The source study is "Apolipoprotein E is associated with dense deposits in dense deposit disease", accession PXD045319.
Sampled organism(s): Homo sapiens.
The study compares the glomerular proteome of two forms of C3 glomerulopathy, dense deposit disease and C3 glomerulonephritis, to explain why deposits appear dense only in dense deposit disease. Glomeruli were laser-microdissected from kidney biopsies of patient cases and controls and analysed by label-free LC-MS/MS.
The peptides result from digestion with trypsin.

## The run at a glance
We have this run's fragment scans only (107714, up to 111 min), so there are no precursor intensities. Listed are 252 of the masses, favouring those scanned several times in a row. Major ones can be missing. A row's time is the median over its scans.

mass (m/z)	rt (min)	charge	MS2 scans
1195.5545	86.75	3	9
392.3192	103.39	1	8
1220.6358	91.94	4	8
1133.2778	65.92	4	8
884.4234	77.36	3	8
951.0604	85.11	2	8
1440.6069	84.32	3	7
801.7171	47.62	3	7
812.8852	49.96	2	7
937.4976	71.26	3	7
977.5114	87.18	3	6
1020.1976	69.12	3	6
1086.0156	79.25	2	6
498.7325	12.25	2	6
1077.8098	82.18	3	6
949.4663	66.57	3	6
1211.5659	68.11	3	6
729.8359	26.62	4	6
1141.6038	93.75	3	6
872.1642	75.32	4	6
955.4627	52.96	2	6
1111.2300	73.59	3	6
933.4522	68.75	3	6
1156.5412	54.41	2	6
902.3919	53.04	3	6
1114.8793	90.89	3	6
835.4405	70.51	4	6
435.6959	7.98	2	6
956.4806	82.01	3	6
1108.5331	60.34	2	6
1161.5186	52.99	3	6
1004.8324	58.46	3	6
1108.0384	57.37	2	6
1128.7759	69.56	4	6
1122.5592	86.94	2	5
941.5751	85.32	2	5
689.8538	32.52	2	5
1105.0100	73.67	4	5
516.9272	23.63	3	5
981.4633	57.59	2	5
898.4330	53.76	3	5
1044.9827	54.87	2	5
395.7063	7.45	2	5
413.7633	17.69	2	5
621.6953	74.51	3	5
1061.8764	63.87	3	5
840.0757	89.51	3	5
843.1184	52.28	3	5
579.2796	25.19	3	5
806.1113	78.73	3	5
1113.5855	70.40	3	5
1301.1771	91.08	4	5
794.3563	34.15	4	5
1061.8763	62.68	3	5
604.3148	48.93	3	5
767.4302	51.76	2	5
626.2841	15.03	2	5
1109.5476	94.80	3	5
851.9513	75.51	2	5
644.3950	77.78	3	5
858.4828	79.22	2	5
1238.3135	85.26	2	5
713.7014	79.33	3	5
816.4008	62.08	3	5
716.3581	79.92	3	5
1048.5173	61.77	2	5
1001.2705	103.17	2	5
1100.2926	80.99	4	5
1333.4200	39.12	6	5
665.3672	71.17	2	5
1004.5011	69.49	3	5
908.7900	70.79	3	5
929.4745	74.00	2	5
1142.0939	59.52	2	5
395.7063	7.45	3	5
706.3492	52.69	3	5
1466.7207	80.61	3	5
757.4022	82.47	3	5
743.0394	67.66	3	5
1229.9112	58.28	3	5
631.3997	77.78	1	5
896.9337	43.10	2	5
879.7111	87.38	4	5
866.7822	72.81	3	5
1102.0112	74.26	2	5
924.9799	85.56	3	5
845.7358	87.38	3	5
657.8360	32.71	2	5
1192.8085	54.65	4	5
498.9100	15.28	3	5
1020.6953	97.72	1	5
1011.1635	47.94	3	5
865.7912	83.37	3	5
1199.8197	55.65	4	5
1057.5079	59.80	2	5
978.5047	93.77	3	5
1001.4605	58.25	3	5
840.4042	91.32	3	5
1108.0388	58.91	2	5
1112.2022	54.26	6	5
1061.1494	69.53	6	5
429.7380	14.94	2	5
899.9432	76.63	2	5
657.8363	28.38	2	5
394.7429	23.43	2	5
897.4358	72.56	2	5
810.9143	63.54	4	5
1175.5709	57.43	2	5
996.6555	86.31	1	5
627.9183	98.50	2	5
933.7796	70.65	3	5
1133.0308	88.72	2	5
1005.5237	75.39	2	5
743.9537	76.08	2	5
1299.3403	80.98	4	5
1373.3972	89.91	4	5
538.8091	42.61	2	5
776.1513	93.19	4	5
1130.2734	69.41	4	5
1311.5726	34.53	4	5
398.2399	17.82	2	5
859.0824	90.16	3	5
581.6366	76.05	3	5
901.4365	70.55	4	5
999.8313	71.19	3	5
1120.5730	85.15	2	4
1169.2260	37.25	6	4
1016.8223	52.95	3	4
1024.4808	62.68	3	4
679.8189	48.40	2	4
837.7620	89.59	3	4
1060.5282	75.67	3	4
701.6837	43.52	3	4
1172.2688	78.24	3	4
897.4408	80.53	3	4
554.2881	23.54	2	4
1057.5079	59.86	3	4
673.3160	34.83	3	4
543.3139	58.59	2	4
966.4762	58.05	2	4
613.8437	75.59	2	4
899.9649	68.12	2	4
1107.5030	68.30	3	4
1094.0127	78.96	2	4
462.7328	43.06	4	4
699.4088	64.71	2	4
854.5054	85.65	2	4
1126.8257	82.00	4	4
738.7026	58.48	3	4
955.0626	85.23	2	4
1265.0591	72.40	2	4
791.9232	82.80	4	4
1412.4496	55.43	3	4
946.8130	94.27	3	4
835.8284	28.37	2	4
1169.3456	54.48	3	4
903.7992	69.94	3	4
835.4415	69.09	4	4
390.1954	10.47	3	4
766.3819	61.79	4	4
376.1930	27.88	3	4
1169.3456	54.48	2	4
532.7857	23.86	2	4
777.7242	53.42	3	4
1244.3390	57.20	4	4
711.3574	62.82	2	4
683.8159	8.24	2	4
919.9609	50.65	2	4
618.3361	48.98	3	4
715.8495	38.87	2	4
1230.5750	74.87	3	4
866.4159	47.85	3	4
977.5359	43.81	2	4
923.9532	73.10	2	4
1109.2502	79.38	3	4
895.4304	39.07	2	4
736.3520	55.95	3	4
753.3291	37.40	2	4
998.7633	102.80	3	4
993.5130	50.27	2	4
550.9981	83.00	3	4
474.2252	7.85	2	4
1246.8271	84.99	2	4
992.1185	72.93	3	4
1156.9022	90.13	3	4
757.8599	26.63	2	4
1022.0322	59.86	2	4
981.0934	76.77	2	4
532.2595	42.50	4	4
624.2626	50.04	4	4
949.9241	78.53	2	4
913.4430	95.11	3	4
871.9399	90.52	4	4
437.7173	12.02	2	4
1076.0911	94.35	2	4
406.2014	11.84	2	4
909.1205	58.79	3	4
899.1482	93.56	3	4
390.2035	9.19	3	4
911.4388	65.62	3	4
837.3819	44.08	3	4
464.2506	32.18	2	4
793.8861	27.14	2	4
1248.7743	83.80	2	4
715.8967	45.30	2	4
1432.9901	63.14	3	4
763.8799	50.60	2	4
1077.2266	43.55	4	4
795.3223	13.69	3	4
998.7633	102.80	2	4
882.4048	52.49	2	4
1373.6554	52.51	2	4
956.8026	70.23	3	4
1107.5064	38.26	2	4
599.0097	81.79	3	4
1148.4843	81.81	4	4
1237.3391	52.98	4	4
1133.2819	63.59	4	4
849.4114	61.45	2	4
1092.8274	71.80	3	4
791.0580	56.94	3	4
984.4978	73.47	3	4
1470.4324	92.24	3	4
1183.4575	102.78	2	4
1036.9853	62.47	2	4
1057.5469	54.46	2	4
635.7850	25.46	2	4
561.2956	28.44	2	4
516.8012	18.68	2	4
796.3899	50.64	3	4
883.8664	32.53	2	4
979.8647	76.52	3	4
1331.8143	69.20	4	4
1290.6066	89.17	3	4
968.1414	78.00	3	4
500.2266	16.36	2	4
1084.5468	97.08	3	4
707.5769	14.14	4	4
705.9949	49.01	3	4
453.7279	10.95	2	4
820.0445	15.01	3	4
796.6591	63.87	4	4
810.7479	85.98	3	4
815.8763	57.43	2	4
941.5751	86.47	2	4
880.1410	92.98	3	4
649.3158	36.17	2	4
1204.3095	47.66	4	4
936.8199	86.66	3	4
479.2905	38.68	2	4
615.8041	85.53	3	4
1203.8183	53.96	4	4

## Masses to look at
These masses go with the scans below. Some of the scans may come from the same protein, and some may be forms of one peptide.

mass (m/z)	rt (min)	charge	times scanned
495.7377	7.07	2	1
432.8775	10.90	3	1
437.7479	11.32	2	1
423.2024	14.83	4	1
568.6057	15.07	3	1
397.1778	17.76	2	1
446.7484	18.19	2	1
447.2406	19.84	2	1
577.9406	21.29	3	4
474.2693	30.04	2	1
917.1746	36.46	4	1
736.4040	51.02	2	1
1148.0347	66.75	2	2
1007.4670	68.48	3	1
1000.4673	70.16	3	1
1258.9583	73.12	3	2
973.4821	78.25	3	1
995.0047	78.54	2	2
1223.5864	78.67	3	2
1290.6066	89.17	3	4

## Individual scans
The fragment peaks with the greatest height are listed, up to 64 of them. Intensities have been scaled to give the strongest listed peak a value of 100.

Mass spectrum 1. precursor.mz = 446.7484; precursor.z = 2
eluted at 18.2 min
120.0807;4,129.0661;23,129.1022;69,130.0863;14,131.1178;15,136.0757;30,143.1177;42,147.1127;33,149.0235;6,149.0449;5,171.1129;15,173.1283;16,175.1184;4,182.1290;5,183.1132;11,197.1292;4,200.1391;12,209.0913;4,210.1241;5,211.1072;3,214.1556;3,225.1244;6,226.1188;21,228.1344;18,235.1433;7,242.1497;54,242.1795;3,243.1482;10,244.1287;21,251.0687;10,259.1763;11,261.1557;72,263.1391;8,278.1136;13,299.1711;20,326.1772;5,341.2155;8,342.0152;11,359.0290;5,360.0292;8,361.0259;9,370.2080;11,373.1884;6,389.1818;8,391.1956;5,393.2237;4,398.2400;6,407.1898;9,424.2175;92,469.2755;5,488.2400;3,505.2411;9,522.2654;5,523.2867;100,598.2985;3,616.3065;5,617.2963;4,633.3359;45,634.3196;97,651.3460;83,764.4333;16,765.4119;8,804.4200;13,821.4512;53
Interpreted peaks: 523.2867 [y4+]; 634.3196 [y5-NH3+]; 424.2175 [y3+]; 651.3460 [y5+]; 261.1557 [y2+]; 129.1022 [y1-H2O+]; 242.1497 [b3+]; 821.4512 [y7+]; 143.1177 [internal GL-CO]; 147.1127 [y1+]; 136.0757 [immonium Y]; 129.0661 [b2+]; 244.1287 [y2-NH3+]; 299.1711 [internal GLQ]; 228.1344 [internal QV]; 764.4333 [y6+]; 171.1129 [internal GL]; 130.0863 [y1-NH3+]; 804.4200 [y7-NH3+]; 278.1136 [internal YN]; 200.1391 [internal QV-CO]; 370.2080 [b4+]; 407.1898 [y3-NH3+]; 505.2411 [internal QVYN]; 341.2155 [internal LQV]; 263.1391 [internal VY]; 235.1433 [internal VY-CO]; 398.2400 [internal GLQV]; 469.2755 [b5+]; 391.1956 [internal QVY]; 326.1772 [y5++]; 214.1556 [a3+]
Call: AGLQVYNK
Chance of being right: 0.99
Other contenders: none in contention
Source protein: CD59 glycoprotein (CD59, P13987)

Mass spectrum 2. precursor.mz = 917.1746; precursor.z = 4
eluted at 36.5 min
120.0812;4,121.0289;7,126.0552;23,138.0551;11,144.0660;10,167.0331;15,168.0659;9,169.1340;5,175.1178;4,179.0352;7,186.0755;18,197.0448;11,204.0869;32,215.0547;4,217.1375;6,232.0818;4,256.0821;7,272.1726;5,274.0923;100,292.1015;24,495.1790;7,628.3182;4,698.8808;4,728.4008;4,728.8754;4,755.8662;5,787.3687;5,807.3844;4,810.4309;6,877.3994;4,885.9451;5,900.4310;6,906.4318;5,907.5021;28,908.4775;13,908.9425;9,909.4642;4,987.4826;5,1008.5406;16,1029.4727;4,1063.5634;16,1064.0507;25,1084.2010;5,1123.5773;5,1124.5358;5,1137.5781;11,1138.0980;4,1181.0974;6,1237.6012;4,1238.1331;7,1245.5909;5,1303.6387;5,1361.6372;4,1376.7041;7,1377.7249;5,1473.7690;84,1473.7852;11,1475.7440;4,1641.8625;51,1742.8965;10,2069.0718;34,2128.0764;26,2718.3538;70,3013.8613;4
Interpreted peaks: 274.0923 [NeuAc-H2O oxonium]; 1473.7690 [y14+]; 2718.3538 [Y0+]; 1641.8625 [y16+]; 2069.0718 [y21+]; 204.0869 [HexNAc oxonium]; 907.5021 [y8+]; 292.1015 [NeuAc oxonium]; 186.0755 [HexNAc-H2O oxonium]; 1063.5634 [y22++]; 1008.5406 [y9+]; 138.0551 [HexNAc fragment oxonium]; 1742.8965 [y17+]; 144.0660 [HexNAc fragment oxonium]; 168.0659 [HexNAc-2H2O oxonium]; 1376.7041 [y13+]; 810.4309 [y7+]; 217.1375 [a2+]; 1245.5909 [b13+]; 1123.5773 [y10+]; 120.0812 [immonium F]; 1237.6012 [y25++]; 728.8754 [y14-NH3++]
Call: IMNSFGPSAATPAPPGVDTPPPSRPEK, carrying O-linked sugar of composition HexNAc1Hex1NeuAc2 (+947.323 Da) at an undetermined site
Chance of being right: 0.90
Other contenders: none in contention
Source protein: Collagen alpha-3(VI) chain (COL6A3, P12111)

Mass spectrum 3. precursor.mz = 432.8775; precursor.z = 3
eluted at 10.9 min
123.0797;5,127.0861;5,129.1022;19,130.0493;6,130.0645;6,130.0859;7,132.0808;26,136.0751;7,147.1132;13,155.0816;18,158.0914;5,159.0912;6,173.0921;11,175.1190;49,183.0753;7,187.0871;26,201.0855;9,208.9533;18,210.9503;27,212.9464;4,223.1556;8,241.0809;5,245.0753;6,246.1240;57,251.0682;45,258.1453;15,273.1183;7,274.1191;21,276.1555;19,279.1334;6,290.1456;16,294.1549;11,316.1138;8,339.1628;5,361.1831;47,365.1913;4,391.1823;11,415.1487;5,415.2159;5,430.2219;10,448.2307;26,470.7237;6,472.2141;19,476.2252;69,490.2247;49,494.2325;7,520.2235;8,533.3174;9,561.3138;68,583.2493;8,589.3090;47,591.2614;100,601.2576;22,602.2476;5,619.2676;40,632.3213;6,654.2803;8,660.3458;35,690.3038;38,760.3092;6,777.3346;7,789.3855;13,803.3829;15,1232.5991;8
Interpreted peaks: 476.2252 [b4-H2O+]; 175.1190 [y1+]; 490.2247 [y4+]; 361.1831 [y3+]; 589.3090 [b5-H2O+]; 619.2676 [y5+]; 690.3038 [y6+]; 660.3458 [b6-H2O+]; 601.2576 [y5-H2O+]; 472.2141 [y4-H2O+]; 290.1456 [y2+]; 803.3829 [y7+]; 789.3855 [b7-H2O+]; 294.1549 [internal K[Formyl]H]; 173.0921 [a2+]; 201.0855 [b2+]; 316.1138 [internal EAD]; 183.0753 [b2-H2O+]; 273.1183 [y2-NH3+]; 494.2325 [b4+]; 470.7237 [y8++]; 602.2476 [y5-NH3+]; 158.0914 [y1-NH3+]; 339.1628 [b3-H2O+]; 365.1913 [internal AK[Formyl]H]
Call: EAK[Formyl]HIAEEADR
Chance of being right: 0.85
Other contenders: something else [0.15]
Source protein: Tropomyosin alpha-4 chain (TPM4, P67936) (or a close relative)

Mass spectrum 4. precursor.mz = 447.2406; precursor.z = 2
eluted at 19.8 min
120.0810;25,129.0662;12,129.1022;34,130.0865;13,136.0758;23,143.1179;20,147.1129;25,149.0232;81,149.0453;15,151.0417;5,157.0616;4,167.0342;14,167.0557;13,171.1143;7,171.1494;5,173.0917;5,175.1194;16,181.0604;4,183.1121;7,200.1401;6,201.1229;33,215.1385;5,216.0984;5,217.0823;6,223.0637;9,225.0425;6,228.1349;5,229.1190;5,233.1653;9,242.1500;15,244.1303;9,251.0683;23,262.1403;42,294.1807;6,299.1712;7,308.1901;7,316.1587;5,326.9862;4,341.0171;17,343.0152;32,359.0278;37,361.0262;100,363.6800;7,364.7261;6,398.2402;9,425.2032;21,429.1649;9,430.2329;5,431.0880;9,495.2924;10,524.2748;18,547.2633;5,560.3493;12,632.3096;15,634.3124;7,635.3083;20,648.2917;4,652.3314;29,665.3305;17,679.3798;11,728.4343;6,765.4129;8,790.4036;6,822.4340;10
Against scan 1, the neutral mass is about 0.98 Da heavier. Shared peaks include that scan's b2+, b3+ and y1+. Shifted by that mass: that scan's y2+ to 262.1403, y3+ to 425.2032, y4+ to 524.2748, y5+ to 652.3314, y6+ to 765.4129.
Interpreted peaks: 262.1403 [y2+]; 129.1022 [y1-H2O+]; 652.3314 [y5+]; 147.1129 [y1+]; 136.0758 [immonium Y]; 425.2032 [y3+]; 635.3083 [y5-NH3+]; 524.2748 [y4+]; 242.1500 [b3+]; 130.0865 [y1-NH3+]; 129.0662 [b2+]; 822.4340 [y7+]; 398.2402 [internal GLQV]; 244.1303 [y2-H2O+]; 765.4129 [y6+]; 299.1712 [internal GLQ]
Call: AGLQVYN[Deamidated]K
Chance of being right: 0.99
Other contenders: none in contention
Source protein: CD59 glycoprotein (CD59, P13987)

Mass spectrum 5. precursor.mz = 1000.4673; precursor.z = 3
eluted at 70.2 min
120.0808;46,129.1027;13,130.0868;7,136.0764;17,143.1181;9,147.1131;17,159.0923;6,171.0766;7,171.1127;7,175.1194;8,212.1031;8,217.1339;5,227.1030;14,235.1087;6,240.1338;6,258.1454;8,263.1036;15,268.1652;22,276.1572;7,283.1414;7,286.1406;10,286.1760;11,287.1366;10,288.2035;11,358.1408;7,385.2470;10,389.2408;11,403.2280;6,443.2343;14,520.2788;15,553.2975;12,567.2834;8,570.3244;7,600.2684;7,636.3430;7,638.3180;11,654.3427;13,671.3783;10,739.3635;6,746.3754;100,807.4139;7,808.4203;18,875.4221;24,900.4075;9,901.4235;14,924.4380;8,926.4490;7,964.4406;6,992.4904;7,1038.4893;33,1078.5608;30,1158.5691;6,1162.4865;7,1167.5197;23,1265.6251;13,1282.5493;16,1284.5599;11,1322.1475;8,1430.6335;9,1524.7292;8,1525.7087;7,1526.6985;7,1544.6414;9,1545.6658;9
Interpreted peaks: 746.3754 [y6+]; 120.0808 [immonium F]; 1038.4893 [y8+]; 875.4221 [y7+]; 1167.5197 [y9+]; 268.1652 [b3-H2O+]; 147.1131 [y1+]; 136.0764 [immonium Y]; 1282.5493 [y10+]; 520.2788 [y4+]; 263.1036 [internal FD]; 227.1030 [internal Q[Deamidated]P]; 654.3427 [b7-NH3+]; 129.1027 [y1-H2O+]; 553.2975 [b6-NH3+]; 286.1760 [b3+]; 389.2408 [y3+]; 385.2470 [b4+]; 287.1366 [internal ANT]; 671.3783 [b7+]; 286.1406 [internal TPS]; 143.1181 [internal VA-CO]; 1544.6414 [y12+]; 258.1454 [y2-H2O+]; 171.1127 [internal VA]; 276.1572 [y2+]; 130.0868 [y1-NH3+]; 600.2684 [internal PEMLE]; 570.3244 [b6+]; 358.1408 [internal PEM]; 992.4904 [b11-NH3+]; 235.1087 [internal FD-CO]
Call: VSVVANTPSGPVEAFDFDEYQ[Deamidated]PEMLEK
Chance of being right: 0.99
Other contenders: none in contention
Source protein: Collagen alpha-3(VI) chain (COL6A3, P12111)

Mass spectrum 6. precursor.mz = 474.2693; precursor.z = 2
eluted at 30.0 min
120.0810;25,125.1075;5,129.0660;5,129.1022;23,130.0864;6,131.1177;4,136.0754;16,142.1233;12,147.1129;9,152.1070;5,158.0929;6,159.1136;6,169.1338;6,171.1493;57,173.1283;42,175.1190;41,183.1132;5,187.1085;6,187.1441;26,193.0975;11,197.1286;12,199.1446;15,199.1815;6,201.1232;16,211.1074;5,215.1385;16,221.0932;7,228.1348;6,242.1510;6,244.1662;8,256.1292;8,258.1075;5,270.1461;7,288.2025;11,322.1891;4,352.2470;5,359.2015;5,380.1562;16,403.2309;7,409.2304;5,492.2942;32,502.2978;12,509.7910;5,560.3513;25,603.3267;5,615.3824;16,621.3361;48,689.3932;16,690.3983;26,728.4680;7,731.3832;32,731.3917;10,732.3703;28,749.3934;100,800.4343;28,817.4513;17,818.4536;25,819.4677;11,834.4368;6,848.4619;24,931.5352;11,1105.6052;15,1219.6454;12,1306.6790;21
Interpreted peaks: 749.3934 [y6+]; 171.1493 [a2+]; 621.3361 [y5+]; 175.1190 [y1+]; 731.3832 [y6-H2O+]; 492.2942 [y4+]; 732.3703 [y6-NH3+]; 120.0810 [immonium F]; 848.4619 [y7+]; 199.1446 [b2+]; 288.2025 [y2+]; 158.0929 [y1-NH3+]; 228.1348 [internal VQ]; 603.3267 [y5-H2O+]; 258.1075 [internal QE]
Call: VVQEGFLR
Chance of being right: 0.99
Other contenders: none in contention
Source protein: Microtubule-associated protein tau (MAPT, P10636)

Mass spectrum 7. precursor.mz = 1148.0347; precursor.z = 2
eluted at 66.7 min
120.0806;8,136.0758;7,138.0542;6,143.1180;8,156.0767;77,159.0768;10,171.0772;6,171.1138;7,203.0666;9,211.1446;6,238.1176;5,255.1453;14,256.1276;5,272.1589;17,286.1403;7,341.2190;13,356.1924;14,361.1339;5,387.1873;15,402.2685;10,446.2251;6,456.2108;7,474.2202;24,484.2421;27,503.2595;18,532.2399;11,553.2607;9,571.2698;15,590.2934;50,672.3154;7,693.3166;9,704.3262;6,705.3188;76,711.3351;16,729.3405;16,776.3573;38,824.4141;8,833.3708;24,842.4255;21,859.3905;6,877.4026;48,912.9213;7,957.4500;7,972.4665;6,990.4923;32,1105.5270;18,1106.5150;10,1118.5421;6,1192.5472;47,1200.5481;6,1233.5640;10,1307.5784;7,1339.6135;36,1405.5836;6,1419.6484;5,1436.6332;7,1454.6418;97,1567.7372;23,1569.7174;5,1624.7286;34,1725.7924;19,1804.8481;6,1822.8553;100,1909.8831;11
Interpreted peaks: 156.0767 [y1+]; 590.2934 [y5+]; 484.2421 [internal PTGID]; 474.2202 [b5+]; 842.4255 [b9+]; 503.2595 [y4+]; 272.1589 [b3+]; 729.3405 [b8+]; 711.3351 [b8-H2O+]; 571.2698 [b6+]; 387.1873 [b4+]; 255.1453 [y2+]; 356.1924 [y3+]; 159.0768 [b2+]; 553.2607 [b6-H2O+]; 120.0806 [immonium F]; 824.4141 [b9-H2O+]; 957.4500 [b10+]; 286.1403 [internal GLD]; 672.3154 [b7+]; 1436.6332 [y13-NH3+]; 456.2108 [b5-H2O+]; 972.4665 [y9-NH3+]; 704.3262 [y6+]; 446.2251 [a5+]; 859.3905 [y8-NH3+]; 1804.8481 [y17-NH3+]; 1419.6484 [b14+]; 238.1176 [internal PTG-H2O]; 256.1276 [internal PTG]
Call: TGLDSPTGIDFSDITANSFTVH
Chance of being right: 0.90
Other contenders: none in contention
Source protein: Fibronectin (FN1, P02751)

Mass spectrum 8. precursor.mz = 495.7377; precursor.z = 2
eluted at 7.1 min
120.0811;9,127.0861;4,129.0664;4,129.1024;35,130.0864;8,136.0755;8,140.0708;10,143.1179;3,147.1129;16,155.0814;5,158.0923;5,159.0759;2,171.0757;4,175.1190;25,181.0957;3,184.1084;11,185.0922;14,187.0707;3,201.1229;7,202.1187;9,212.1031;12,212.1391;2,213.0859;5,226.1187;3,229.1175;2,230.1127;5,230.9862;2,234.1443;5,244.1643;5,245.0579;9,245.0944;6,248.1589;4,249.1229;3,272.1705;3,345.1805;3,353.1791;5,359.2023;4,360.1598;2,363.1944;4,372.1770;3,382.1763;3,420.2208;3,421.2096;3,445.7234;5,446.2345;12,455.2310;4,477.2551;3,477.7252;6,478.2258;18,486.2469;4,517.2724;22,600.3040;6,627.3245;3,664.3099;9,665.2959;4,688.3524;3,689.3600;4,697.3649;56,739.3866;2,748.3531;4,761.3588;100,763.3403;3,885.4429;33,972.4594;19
Interpreted peaks: 761.3588 [y7+]; 697.3649 [y7-CH4SO+]; 175.1190 [y1+]; 517.2724 [y5+]; 446.2345 [y4+]; 212.1031 [b2-H2O+]; 202.1187 [a2+]; 664.3099 [y6+]; 600.3040 [y6-CH4SO+]; 230.1127 [b2+]; 158.0923 [y1-NH3+]; 213.0859 [b2-NH3+]; 359.2023 [y3+]; 272.1705 [y2+]; 372.1770 [y7-H2O++]
Call: QTPM[Oxidation]ASSPR
Chance of being right: 0.98
Other contenders: none in contention
Source protein: Heterochromatin protein 1-binding protein 3 (HP1BP3, Q5SSJ5)

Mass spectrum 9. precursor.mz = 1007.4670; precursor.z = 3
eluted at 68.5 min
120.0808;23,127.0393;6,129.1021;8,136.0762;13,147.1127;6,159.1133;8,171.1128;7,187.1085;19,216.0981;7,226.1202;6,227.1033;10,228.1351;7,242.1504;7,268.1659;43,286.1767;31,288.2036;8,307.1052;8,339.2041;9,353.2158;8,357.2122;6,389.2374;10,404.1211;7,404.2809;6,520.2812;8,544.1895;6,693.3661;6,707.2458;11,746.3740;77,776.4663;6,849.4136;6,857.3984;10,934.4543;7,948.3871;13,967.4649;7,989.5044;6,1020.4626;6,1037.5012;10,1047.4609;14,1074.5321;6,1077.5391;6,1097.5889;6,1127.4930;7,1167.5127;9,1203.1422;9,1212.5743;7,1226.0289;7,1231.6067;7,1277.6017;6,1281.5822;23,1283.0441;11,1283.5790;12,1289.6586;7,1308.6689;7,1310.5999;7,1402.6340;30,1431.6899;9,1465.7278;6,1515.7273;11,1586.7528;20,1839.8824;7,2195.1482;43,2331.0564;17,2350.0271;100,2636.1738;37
Relative to scan 5, this peptide measures about 21.00 Da heavier. Shared peaks include scan 5's b3+, y1+, y3+, y4+ and y6+.
Interpreted peaks: 2350.0271 [y20+]; 746.3740 [y6+]; 268.1659 [b3-H2O+]; 2636.1738 [y23+]; 286.1767 [b3+]; 120.0808 [immonium F]; 1281.5822 [y10+]; 187.1085 [b2+]; 136.0762 [immonium Y]; 948.3871 [y15-NH3++]; 1283.0441 [y22++]; 389.2374 [y3+]; 1037.5012 [y8+]; 857.3984 [y7-NH3+]; 227.1033 [internal PE]; 159.1133 [a2+]; 129.1021 [y1-H2O+]; 520.2812 [y4+]; 1308.6689 [b14+]; 1226.0289 [y21++]; 171.1128 [internal VA]; 216.0981 [internal NT]; 357.2122 [internal SVVA]; 147.1127 [y1+]; 226.1202 [internal QP]; 1020.4626 [y8-NH3+]
Call: VSVVANTPSGPVEAFDFDEYQPEMLEK with a sodium ion in place of a proton (+21.982 Da) (unlocalised)
Chance of being right: 0.90
Other contenders: none in contention
Source protein: Collagen alpha-3(VI) chain (COL6A3, P12111)

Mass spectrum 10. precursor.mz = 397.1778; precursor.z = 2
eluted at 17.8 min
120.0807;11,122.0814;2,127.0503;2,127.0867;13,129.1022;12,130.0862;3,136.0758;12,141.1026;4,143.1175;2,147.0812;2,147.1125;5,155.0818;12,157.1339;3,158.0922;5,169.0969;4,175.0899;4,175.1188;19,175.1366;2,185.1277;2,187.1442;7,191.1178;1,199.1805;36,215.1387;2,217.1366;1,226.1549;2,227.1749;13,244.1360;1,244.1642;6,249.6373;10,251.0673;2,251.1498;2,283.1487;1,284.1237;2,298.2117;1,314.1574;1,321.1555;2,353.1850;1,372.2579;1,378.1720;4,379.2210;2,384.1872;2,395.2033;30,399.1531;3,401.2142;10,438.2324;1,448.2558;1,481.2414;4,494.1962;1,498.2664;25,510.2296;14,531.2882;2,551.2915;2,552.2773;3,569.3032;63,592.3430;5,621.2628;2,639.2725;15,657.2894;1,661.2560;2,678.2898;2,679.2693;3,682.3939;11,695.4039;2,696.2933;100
Interpreted peaks: 696.2933 [y6+]; 395.2033 [y3+]; 175.1188 [y1+]; 639.2725 [y5+]; 510.2296 [y4+]; 127.0867 [a2+]; 136.0758 [immonium Y]; 155.0818 [b2+]; 158.0922 [y1-NH3+]; 679.2693 [y6-NH3+]; 399.1531 [b4+]; 678.2898 [y6-H2O+]; 621.2628 [y5-H2O+]; 321.1555 [y2-NH3+]; 284.1237 [b3+]
Call: PGEDGYR
Chance of being right: 0.99
Other contenders: none in contention
Source protein: Collagen alpha-3(VI) chain (COL6A3, P12111)

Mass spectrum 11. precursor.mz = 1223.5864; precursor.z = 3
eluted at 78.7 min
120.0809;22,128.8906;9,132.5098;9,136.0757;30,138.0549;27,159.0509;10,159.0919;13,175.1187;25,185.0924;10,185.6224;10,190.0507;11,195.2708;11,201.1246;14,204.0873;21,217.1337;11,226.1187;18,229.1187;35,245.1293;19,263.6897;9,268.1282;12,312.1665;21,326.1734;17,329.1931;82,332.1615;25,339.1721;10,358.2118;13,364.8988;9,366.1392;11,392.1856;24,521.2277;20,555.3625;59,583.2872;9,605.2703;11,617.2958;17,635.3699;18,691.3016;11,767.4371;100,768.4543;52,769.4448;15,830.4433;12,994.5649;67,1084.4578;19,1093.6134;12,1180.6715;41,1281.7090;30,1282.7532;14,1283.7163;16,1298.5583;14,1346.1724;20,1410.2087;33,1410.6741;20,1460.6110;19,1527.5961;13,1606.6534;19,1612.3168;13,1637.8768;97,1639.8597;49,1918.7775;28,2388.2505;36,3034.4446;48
Interpreted peaks: 767.4371 [y7+]; 1637.8768 [y16+]; 329.1931 [y3+]; 994.5649 [y9+]; 555.3625 [y5+]; 1180.6715 [y11+]; 229.1187 [b2+]; 1410.2087 [y26++]; 136.0757 [immonium Y]; 1281.7090 [y12+]; 1918.7775 [b16+]; 175.1187 [y1+]; 392.1856 [b3+]; 312.1665 [y3-NH3+]; 521.2277 [b4+]; 226.1187 [internal PQ]; 617.2958 [internal PQYLD]; 326.1734 [internal DLP]; 201.1246 [a2+]; 1527.5961 [b13+]; 185.0924 [internal PS]
Call: VEYELSEEGDEPQYLDLPSTATSVNIPDLLPGR + a sodium ion in place of a proton (+21.982 Da) (site open)
Chance of being right: 0.40
Other contenders: something else [0.60]
Source protein: Fibronectin (FN1, P02751), if the peptide is right

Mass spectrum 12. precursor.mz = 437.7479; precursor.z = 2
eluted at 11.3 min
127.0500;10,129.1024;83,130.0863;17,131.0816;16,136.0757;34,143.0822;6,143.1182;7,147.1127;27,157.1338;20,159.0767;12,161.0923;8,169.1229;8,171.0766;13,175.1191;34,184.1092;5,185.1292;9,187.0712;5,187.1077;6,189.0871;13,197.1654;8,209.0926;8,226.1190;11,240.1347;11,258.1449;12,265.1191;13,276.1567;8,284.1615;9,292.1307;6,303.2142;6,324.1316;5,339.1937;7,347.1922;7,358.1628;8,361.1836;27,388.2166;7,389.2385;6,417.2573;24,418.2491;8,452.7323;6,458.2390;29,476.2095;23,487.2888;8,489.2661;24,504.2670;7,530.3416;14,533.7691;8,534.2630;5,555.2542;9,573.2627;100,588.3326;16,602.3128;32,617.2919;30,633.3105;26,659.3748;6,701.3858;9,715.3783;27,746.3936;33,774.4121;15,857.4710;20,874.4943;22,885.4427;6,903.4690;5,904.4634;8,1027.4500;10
Interpreted peaks: 129.1024 [y1-H2O+]; 746.3936 [y6+]; 147.1127 [y1+]; 633.3105 [y5+]; 874.4943 [prec+]; 130.0863 [y1-NH3+]; 258.1449 [y2-H2O+]; 276.1567 [y2+]; 504.2670 [y4+]; 389.2385 [y3+]
Call: KIEDLEK
Chance of being right: 0.60
Other contenders: LKEDLEK [0.30]
Source protein: PRKC apoptosis WT1 regulator protein (PAWR, Q96IZ0) (or a close relative), if the peptide is right

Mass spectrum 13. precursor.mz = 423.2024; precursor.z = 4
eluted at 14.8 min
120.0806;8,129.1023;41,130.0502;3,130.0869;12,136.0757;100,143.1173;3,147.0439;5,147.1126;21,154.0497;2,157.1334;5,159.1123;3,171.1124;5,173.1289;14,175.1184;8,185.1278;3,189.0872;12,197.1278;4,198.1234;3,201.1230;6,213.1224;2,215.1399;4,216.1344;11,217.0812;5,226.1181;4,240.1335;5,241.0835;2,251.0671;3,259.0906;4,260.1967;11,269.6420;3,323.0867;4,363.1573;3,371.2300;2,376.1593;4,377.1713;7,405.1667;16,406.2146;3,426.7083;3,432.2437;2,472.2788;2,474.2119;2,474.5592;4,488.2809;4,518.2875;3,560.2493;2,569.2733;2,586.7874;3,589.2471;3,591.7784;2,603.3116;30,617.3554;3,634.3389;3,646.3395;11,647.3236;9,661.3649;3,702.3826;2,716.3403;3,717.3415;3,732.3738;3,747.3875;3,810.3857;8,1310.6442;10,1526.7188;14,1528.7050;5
Interpreted peaks: 136.0757 [immonium Y]; 129.1023 [y1-H2O+]; 147.1126 [y1+]; 1526.7188 [y12+]; 130.0869 [y1-NH3+]; 260.1967 [y2+]; 1310.6442 [y10+]; 647.3236 [y5+]; 810.3857 [y6+]; 371.2300 [y3-H2O+]; 591.7784 [y9++]
Call: YSEKEDKYEEEIK
Chance of being right: 0.99
Other contenders: none in contention
Source protein: Tropomyosin alpha-4 chain (TPM4, P67936)

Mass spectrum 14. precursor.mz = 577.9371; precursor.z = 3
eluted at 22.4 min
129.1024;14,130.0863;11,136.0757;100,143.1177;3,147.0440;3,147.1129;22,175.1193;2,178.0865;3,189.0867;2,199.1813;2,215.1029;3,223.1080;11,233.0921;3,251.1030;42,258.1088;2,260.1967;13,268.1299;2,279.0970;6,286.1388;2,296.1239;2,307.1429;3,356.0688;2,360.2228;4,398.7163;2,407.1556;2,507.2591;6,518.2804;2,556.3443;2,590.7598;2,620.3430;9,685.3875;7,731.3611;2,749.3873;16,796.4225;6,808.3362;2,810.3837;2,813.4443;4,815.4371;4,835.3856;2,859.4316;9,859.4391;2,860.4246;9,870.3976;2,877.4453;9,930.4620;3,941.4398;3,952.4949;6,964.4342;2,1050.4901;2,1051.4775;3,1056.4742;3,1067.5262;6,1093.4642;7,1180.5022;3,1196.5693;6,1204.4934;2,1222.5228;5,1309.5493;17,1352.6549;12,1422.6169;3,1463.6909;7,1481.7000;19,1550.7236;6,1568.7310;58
Against scan 13, the neutral mass is about 42.01 Da heavier. The peaks in common include scan 13's y1+, y2+ and y6+. Moved by the same mass: scan 13's y10+ to 1352.6549, y12+ to 1568.7310.
Interpreted peaks: 136.0757 [immonium Y]; 1568.7310 [y12+]; 251.1030 [b2+]; 147.1129 [y1+]; 1481.7000 [y11+]; 129.1024 [y1-H2O+]; 260.1967 [y2+]; 1352.6549 [y10+]; 130.0863 [y1-NH3+]; 223.1080 [a2+]; 1463.6909 [y11-H2O+]; 1550.7236 [y12-H2O+]; 233.0921 [b2-H2O+]; 143.1177 [immonium K(ac)]; 518.2804 [y4+]; 810.3837 [y6+]; 286.1388 [internal DK[Acetyl]]
Call: YSEKEDK[Acetyl]YEEEIK
Chance of being right: 0.55
Other contenders: YSEK[Acetyl]EDKYEEEIK [0.30]
Source protein: Tropomyosin alpha-4 chain (TPM4, P67936)

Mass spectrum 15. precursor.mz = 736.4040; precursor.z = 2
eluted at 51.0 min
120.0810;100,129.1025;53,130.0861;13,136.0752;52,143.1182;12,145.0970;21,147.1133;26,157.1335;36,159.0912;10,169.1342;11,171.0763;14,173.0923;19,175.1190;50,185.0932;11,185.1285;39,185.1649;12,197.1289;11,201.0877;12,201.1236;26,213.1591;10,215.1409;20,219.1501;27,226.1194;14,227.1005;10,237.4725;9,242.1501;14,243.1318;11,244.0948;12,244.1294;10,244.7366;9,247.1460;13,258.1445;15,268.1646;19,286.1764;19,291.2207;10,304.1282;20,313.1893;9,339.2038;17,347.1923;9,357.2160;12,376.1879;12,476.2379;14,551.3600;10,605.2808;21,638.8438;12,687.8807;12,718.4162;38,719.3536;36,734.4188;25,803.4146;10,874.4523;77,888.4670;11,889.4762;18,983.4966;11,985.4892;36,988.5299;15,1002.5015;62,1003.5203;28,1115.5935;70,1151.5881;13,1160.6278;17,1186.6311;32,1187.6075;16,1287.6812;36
Interpreted peaks: 874.4523 [y7+]; 1115.5935 [y9+]; 1002.5015 [y8+]; 129.1025 [y1-H2O+]; 185.1285 [b2+]; 157.1335 [a2+]; 985.4892 [y8-NH3+]; 1287.6812 [y11+]; 1186.6311 [y10+]; 147.1133 [y1+]; 605.2808 [y5+]; 268.1646 [b3-H2O+]; 286.1764 [b3+]; 339.2038 [b4-H2O+]; 258.1445 [y2-H2O+]; 226.1194 [internal ATA-H2O]; 476.2379 [y4+]; 130.0861 [y1-NH3+]; 357.2160 [b4+]; 244.1294 [internal ATA]; 347.1923 [y3+]; 313.1893 [internal ALQ]
Call: LATALQK[Formyl]LEEAEK
Chance of being right: 0.90
Other contenders: none in contention
Source protein: Tropomyosin alpha-4 chain (TPM4, P67936) (or a close relative)

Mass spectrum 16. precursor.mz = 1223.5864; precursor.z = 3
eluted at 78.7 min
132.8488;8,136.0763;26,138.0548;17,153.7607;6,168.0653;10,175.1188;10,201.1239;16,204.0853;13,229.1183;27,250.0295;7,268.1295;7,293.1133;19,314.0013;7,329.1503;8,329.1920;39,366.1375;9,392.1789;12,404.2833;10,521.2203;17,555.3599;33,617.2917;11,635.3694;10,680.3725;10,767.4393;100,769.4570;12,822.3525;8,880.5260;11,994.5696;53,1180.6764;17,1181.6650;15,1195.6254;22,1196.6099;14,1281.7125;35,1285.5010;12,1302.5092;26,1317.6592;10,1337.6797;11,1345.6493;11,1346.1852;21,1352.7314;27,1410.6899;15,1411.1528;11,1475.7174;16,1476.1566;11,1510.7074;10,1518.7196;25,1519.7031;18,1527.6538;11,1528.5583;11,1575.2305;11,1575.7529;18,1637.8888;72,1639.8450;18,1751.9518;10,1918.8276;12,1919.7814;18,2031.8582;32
Interpreted peaks: 767.4393 [y7+]; 1637.8888 [y16+]; 994.5696 [y9+]; 329.1920 [y3+]; 1281.7125 [y12+]; 555.3599 [y5+]; 2031.8582 [b17+]; 229.1183 [b2+]; 1352.7314 [y13+]; 136.0763 [immonium Y]; 1302.5092 [b11+]; 293.1133 [internal EY]; 1180.6764 [y11+]; 521.2203 [b4+]; 201.1239 [a2+]; 392.1789 [b3+]; 880.5260 [y8+]; 1345.6493 [y25++]; 617.2917 [internal PQYLD]; 175.1188 [y1+]
Call: VEYELSEEGDEPQYLDLPSTATSVNIPDLLPGR, carrying a sodium ion in place of a proton (+21.982 Da) at an undetermined site
Chance of being right: 0.40
Other contenders: something else [0.60]
Source protein: Fibronectin (FN1, P02751), if the peptide is right

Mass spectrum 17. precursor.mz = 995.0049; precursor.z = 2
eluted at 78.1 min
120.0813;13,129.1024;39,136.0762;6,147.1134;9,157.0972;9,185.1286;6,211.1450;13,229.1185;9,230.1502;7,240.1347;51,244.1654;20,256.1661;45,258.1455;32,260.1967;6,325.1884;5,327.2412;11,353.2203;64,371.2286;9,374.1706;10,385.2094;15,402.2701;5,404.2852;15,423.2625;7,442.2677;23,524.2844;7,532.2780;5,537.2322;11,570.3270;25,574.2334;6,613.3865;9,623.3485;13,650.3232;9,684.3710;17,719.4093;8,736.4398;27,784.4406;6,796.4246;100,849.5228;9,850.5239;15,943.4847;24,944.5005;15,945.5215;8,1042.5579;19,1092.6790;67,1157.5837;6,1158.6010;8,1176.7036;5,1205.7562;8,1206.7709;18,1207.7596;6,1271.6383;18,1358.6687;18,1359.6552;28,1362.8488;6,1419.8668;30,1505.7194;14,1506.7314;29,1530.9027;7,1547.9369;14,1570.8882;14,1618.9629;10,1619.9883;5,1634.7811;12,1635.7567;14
Interpreted peaks: 796.4246 [y6+]; 256.1661 [b3+]; 129.1024 [a2+]; 570.3270 [y4+]; 943.4847 [y7+]; 1042.5579 [y8+]; 1358.6687 [y11+]; 1271.6383 [y10+]; 385.2094 [internal GVVQ[Deamidated]]; 1505.7194 [y12+]; 120.0813 [immonium F]; 1634.7811 [y13+]; 537.2322 [internal PEFY]; 374.1706 [internal FPE]; 650.3232 [internal PEFYL]; 147.1134 [y1+]; 157.0972 [b2+]; 423.2625 [y3+]; 260.1967 [y2+]; 136.0762 [immonium Y]; 1157.5837 [y9+]
Call: VGVVQ[Deamidated]FSNDVFPEFYLK
Chance of being right: 0.95
Other contenders: none in contention
Source protein: Collagen alpha-3(VI) chain (COL6A3, P12111)

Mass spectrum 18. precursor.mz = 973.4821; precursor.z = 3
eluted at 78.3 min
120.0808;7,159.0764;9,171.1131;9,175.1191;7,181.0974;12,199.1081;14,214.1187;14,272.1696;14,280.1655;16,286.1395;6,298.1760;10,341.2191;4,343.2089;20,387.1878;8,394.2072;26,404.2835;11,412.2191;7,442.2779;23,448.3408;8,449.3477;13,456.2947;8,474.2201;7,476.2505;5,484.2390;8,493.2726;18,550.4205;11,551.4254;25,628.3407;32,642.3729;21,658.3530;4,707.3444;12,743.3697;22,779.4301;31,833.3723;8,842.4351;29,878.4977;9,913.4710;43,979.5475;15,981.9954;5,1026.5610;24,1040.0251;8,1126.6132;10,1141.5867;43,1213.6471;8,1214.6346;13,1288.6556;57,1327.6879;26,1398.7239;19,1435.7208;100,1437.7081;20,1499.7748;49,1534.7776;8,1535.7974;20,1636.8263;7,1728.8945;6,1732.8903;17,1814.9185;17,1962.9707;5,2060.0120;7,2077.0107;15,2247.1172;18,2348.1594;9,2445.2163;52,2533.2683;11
Compared with scan 7, the neutral mass is about 623.37 Da heavier. Shared peaks include that scan's b2+, b4+ and b5+. Shifted by that mass: scan 7's y1+ to 779.4301 (y6+ here), y2+ to 878.4977 (y7+ here), y3+ to 979.5475 (y8+ here), y4+ to 1126.6132 (y9+ here), y5+ to 1213.6471 (y10+ here).
Interpreted peaks: 2445.2163 [y22+]; 1499.7748 [y13+]; 779.4301 [y6+]; 1327.6879 [y11+]; 642.3729 [y5+]; 343.2089 [y3+]; 1398.7239 [y12+]; 2247.1172 [y20+]; 1814.9185 [y16+]; 2077.0107 [y18+]; 979.5475 [y8+]; 272.1696 [y2+]; 1126.6132 [y9+]; 878.4977 [y7+]; 159.0764 [b2+]; 2348.1594 [y21+]; 456.2947 [y4+]; 1213.6471 [y10+]; 484.2390 [internal PTGID]; 387.1878 [b4+]; 175.1191 [y1+]; 120.0808 [immonium F]; 474.2201 [b5+]; 286.1395 [internal GLD]
Call: TGLDSPTGIDFSDITANSFTVHWIAPR
Chance of being right: 0.99
Other contenders: none in contention
Source protein: Fibronectin (FN1, P02751)
Likely co-fragmented peptide: VNPTVFFDIAVDGEPLGR, 2+, precursor 973.51. Ions: 214.1187 [b2+]; 412.2191 [b4+]; 442.2779 [y4+]; 628.3407 [y6+]; 658.3530 [b6+]; 743.3697 [y7+]; 842.4351 [y8+]; 913.4710 [y9+]; 1026.5610 [y10+]; 1141.5867 [y11+]; 1288.6556 [y12+]; 1435.7208 [y13+]; 1732.8903 [y16+]

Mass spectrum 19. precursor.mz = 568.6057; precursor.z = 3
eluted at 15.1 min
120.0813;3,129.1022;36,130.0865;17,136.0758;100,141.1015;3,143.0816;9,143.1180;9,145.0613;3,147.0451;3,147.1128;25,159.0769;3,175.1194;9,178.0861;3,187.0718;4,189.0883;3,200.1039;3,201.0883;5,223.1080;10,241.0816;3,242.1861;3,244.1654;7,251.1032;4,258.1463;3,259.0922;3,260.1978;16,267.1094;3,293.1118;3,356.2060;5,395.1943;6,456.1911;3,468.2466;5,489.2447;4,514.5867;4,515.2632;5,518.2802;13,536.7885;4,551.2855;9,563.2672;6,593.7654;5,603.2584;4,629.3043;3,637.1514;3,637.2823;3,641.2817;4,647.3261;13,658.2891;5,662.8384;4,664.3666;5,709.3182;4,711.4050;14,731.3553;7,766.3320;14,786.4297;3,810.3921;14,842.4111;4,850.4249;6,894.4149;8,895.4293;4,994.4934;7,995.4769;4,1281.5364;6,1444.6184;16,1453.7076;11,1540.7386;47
Interpreted peaks: no assignments
Call: no peptide assigned

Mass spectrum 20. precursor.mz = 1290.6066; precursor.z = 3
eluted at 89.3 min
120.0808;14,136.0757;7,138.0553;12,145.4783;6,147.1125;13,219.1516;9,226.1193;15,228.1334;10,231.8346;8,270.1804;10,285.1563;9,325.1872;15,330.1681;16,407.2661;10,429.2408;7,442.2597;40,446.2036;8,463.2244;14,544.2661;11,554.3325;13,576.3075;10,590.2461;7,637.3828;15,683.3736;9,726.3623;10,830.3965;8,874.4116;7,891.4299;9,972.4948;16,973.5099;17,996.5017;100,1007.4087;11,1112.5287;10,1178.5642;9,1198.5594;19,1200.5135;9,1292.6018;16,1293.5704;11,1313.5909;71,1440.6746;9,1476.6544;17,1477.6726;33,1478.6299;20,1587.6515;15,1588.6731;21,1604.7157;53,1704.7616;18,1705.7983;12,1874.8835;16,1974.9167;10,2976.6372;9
Interpreted peaks: 996.5017 [y8+]; 1313.5909 [y11+]; 1604.7157 [y13+]; 1198.5594 [y10+]; 1476.6544 [y12+]; 972.4948 [b9-H2O+]; 330.1681 [internal SEI]; 120.0808 [immonium F]; 463.2244 [b4+]; 147.1125 [y1+]; 554.3325 [y4+]; 270.1804 [internal VGL]; 228.1334 [internal QV]; 407.2661 [y3+]; 576.3075 [b5+]; 1440.6746 [y25++]; 219.1516 [a2+]; 683.3736 [y5+]; 285.1563 [internal QVG]; 891.4299 [b8+]; 590.2461 [internal PTDEF]; 136.0757 [immonium Y]
Call: FVSEIVDTVYEDGDSIQVGLVQYN[Deamidated]SDPTDEFFLK
Chance of being right: 0.90
Other contenders: none in contention
Source protein: Collagen alpha-3(VI) chain (COL6A3, P12111)

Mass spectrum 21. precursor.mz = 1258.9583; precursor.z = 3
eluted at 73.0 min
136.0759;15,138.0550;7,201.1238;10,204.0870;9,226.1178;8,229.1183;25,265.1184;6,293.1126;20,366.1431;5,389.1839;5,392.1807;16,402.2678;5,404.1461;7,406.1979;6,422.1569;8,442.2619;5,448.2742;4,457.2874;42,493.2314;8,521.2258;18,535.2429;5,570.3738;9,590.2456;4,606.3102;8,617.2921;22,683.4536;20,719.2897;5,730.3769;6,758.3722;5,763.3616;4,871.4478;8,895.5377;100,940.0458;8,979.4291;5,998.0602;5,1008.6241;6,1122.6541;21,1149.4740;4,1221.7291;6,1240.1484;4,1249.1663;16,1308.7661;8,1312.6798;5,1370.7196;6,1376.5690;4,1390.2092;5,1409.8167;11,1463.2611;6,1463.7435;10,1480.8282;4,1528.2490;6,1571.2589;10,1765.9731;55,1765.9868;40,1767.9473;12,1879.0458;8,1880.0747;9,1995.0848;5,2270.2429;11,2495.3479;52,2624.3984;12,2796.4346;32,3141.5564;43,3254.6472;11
Interpreted peaks: 895.5377 [y8+]; 2495.3479 [y23+]; 3141.5564 [y29+]; 457.2874 [y4+]; 1765.9868 [y17+]; 2796.4346 [y26+]; 229.1183 [b2+]; 617.2921 [internal PQYLD]; 1122.6541 [y10+]; 293.1126 [internal EY]; 683.4536 [y6+]; 521.2258 [b4+]; 392.1807 [b3+]; 136.0759 [immonium Y]; 2624.3984 [y24+]; 2270.2429 [y21+]; 3254.6472 [y30+]; 1409.8167 [y13+]; 201.1238 [a2+]; 570.3738 [y5+]; 1879.0458 [y18+]; 226.1178 [internal PQ]; 940.0458 [y18++]; 493.2314 [a4+]; 1308.7661 [y12+]; 422.1569 [internal EYE]; 404.1461 [internal EYE-H2O]; 406.1979 [internal YEL]; 1008.6241 [y9+]; 265.1184 [internal EY-CO]; 730.3769 [internal PQYLDL]; 1221.7291 [y11+]; 1463.2611 [y27++]; 979.4291 [b8+]; 389.1839 [internal PQY]; 1390.2092 [y26-NH3++]; 535.2429 [internal EYEL]; 1480.8282 [y14+]; 448.2742 [y8++]
Call: VEYELSEEGDEPQYLDLPSTATSVNIPDLLPGRK
Chance of being right: 0.99
Other contenders: none in contention
Source protein: Fibronectin (FN1, P02751)

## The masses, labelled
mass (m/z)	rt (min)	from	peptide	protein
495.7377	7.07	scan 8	QTPM[Oxidation]ASSPR	HP1BP3
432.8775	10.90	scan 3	EAK[Formyl]HIAEEADR	TPM4 (or a close relative)
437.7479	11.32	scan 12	KIEDLEK (uncertain)	PAWR (or a close relative), if the peptide is right
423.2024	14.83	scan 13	YSEKEDKYEEEIK	TPM4
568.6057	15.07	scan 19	no label	-
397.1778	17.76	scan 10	PGEDGYR	COL6A3
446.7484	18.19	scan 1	AGLQVYNK	CD59
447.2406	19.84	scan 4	AGLQVYN[Deamidated]K	CD59
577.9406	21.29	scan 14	YSEKEDK[Acetyl]YEEEIK (site uncertain)	TPM4
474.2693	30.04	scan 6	VVQEGFLR	MAPT
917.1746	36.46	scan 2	IMNSFGPSAATPAPPGVDTPPPSRPEK plus O-linked sugar of composition HexNAc1Hex1NeuAc2 (+947.323 Da), site not determined	COL6A3
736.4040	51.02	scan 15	LATALQK[Formyl]LEEAEK	TPM4 (or a close relative)
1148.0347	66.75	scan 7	TGLDSPTGIDFSDITANSFTVH	FN1
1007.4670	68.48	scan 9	VSVVANTPSGPVEAFDFDEYQPEMLEK with a sodium ion in place of a proton (+21.982 Da) (unlocalised)	COL6A3
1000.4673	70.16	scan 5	VSVVANTPSGPVEAFDFDEYQ[Deamidated]PEMLEK	COL6A3
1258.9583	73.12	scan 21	VEYELSEEGDEPQYLDLPSTATSVNIPDLLPGRK	FN1
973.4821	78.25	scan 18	TGLDSPTGIDFSDITANSFTVHWIAPR	FN1
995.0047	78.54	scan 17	VGVVQ[Deamidated]FSNDVFPEFYLK	COL6A3
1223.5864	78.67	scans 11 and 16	VEYELSEEGDEPQYLDLPSTATSVNIPDLLPGR + a sodium ion in place of a proton (+21.982 Da) (site open) (only a guess)	FN1, if the peptide is right
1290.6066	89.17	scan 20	FVSEIVDTVYEDGDSIQVGLVQYN[Deamidated]SDPTDEFFLK	COL6A3

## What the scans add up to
- Scans 2, 5, 9, 10, 17 and 20: 5 peptides of Collagen alpha-3(VI) chain (COL6A3, P12111). These scans cover residues 1475-1491, 1609-1635, 1661-1694, 1887-1913 and 2055-2061 of its 3177 residues.
- Scans 3, 13, 14 and 15: 3 peptides of Tropomyosin alpha-4 chain (TPM4, P67936). These scans cover residues 70-82, 114-124 and 178-190 of its 248 residues. 2 of the peptides could also come from a close relative.
- Scans 7, 18 and 21: 3 peptides of Fibronectin (FN1, P02751). These scans cover residues 752-785 and 1447-1473 of its 2477 residues. Scans 11 and 16 may belong here too.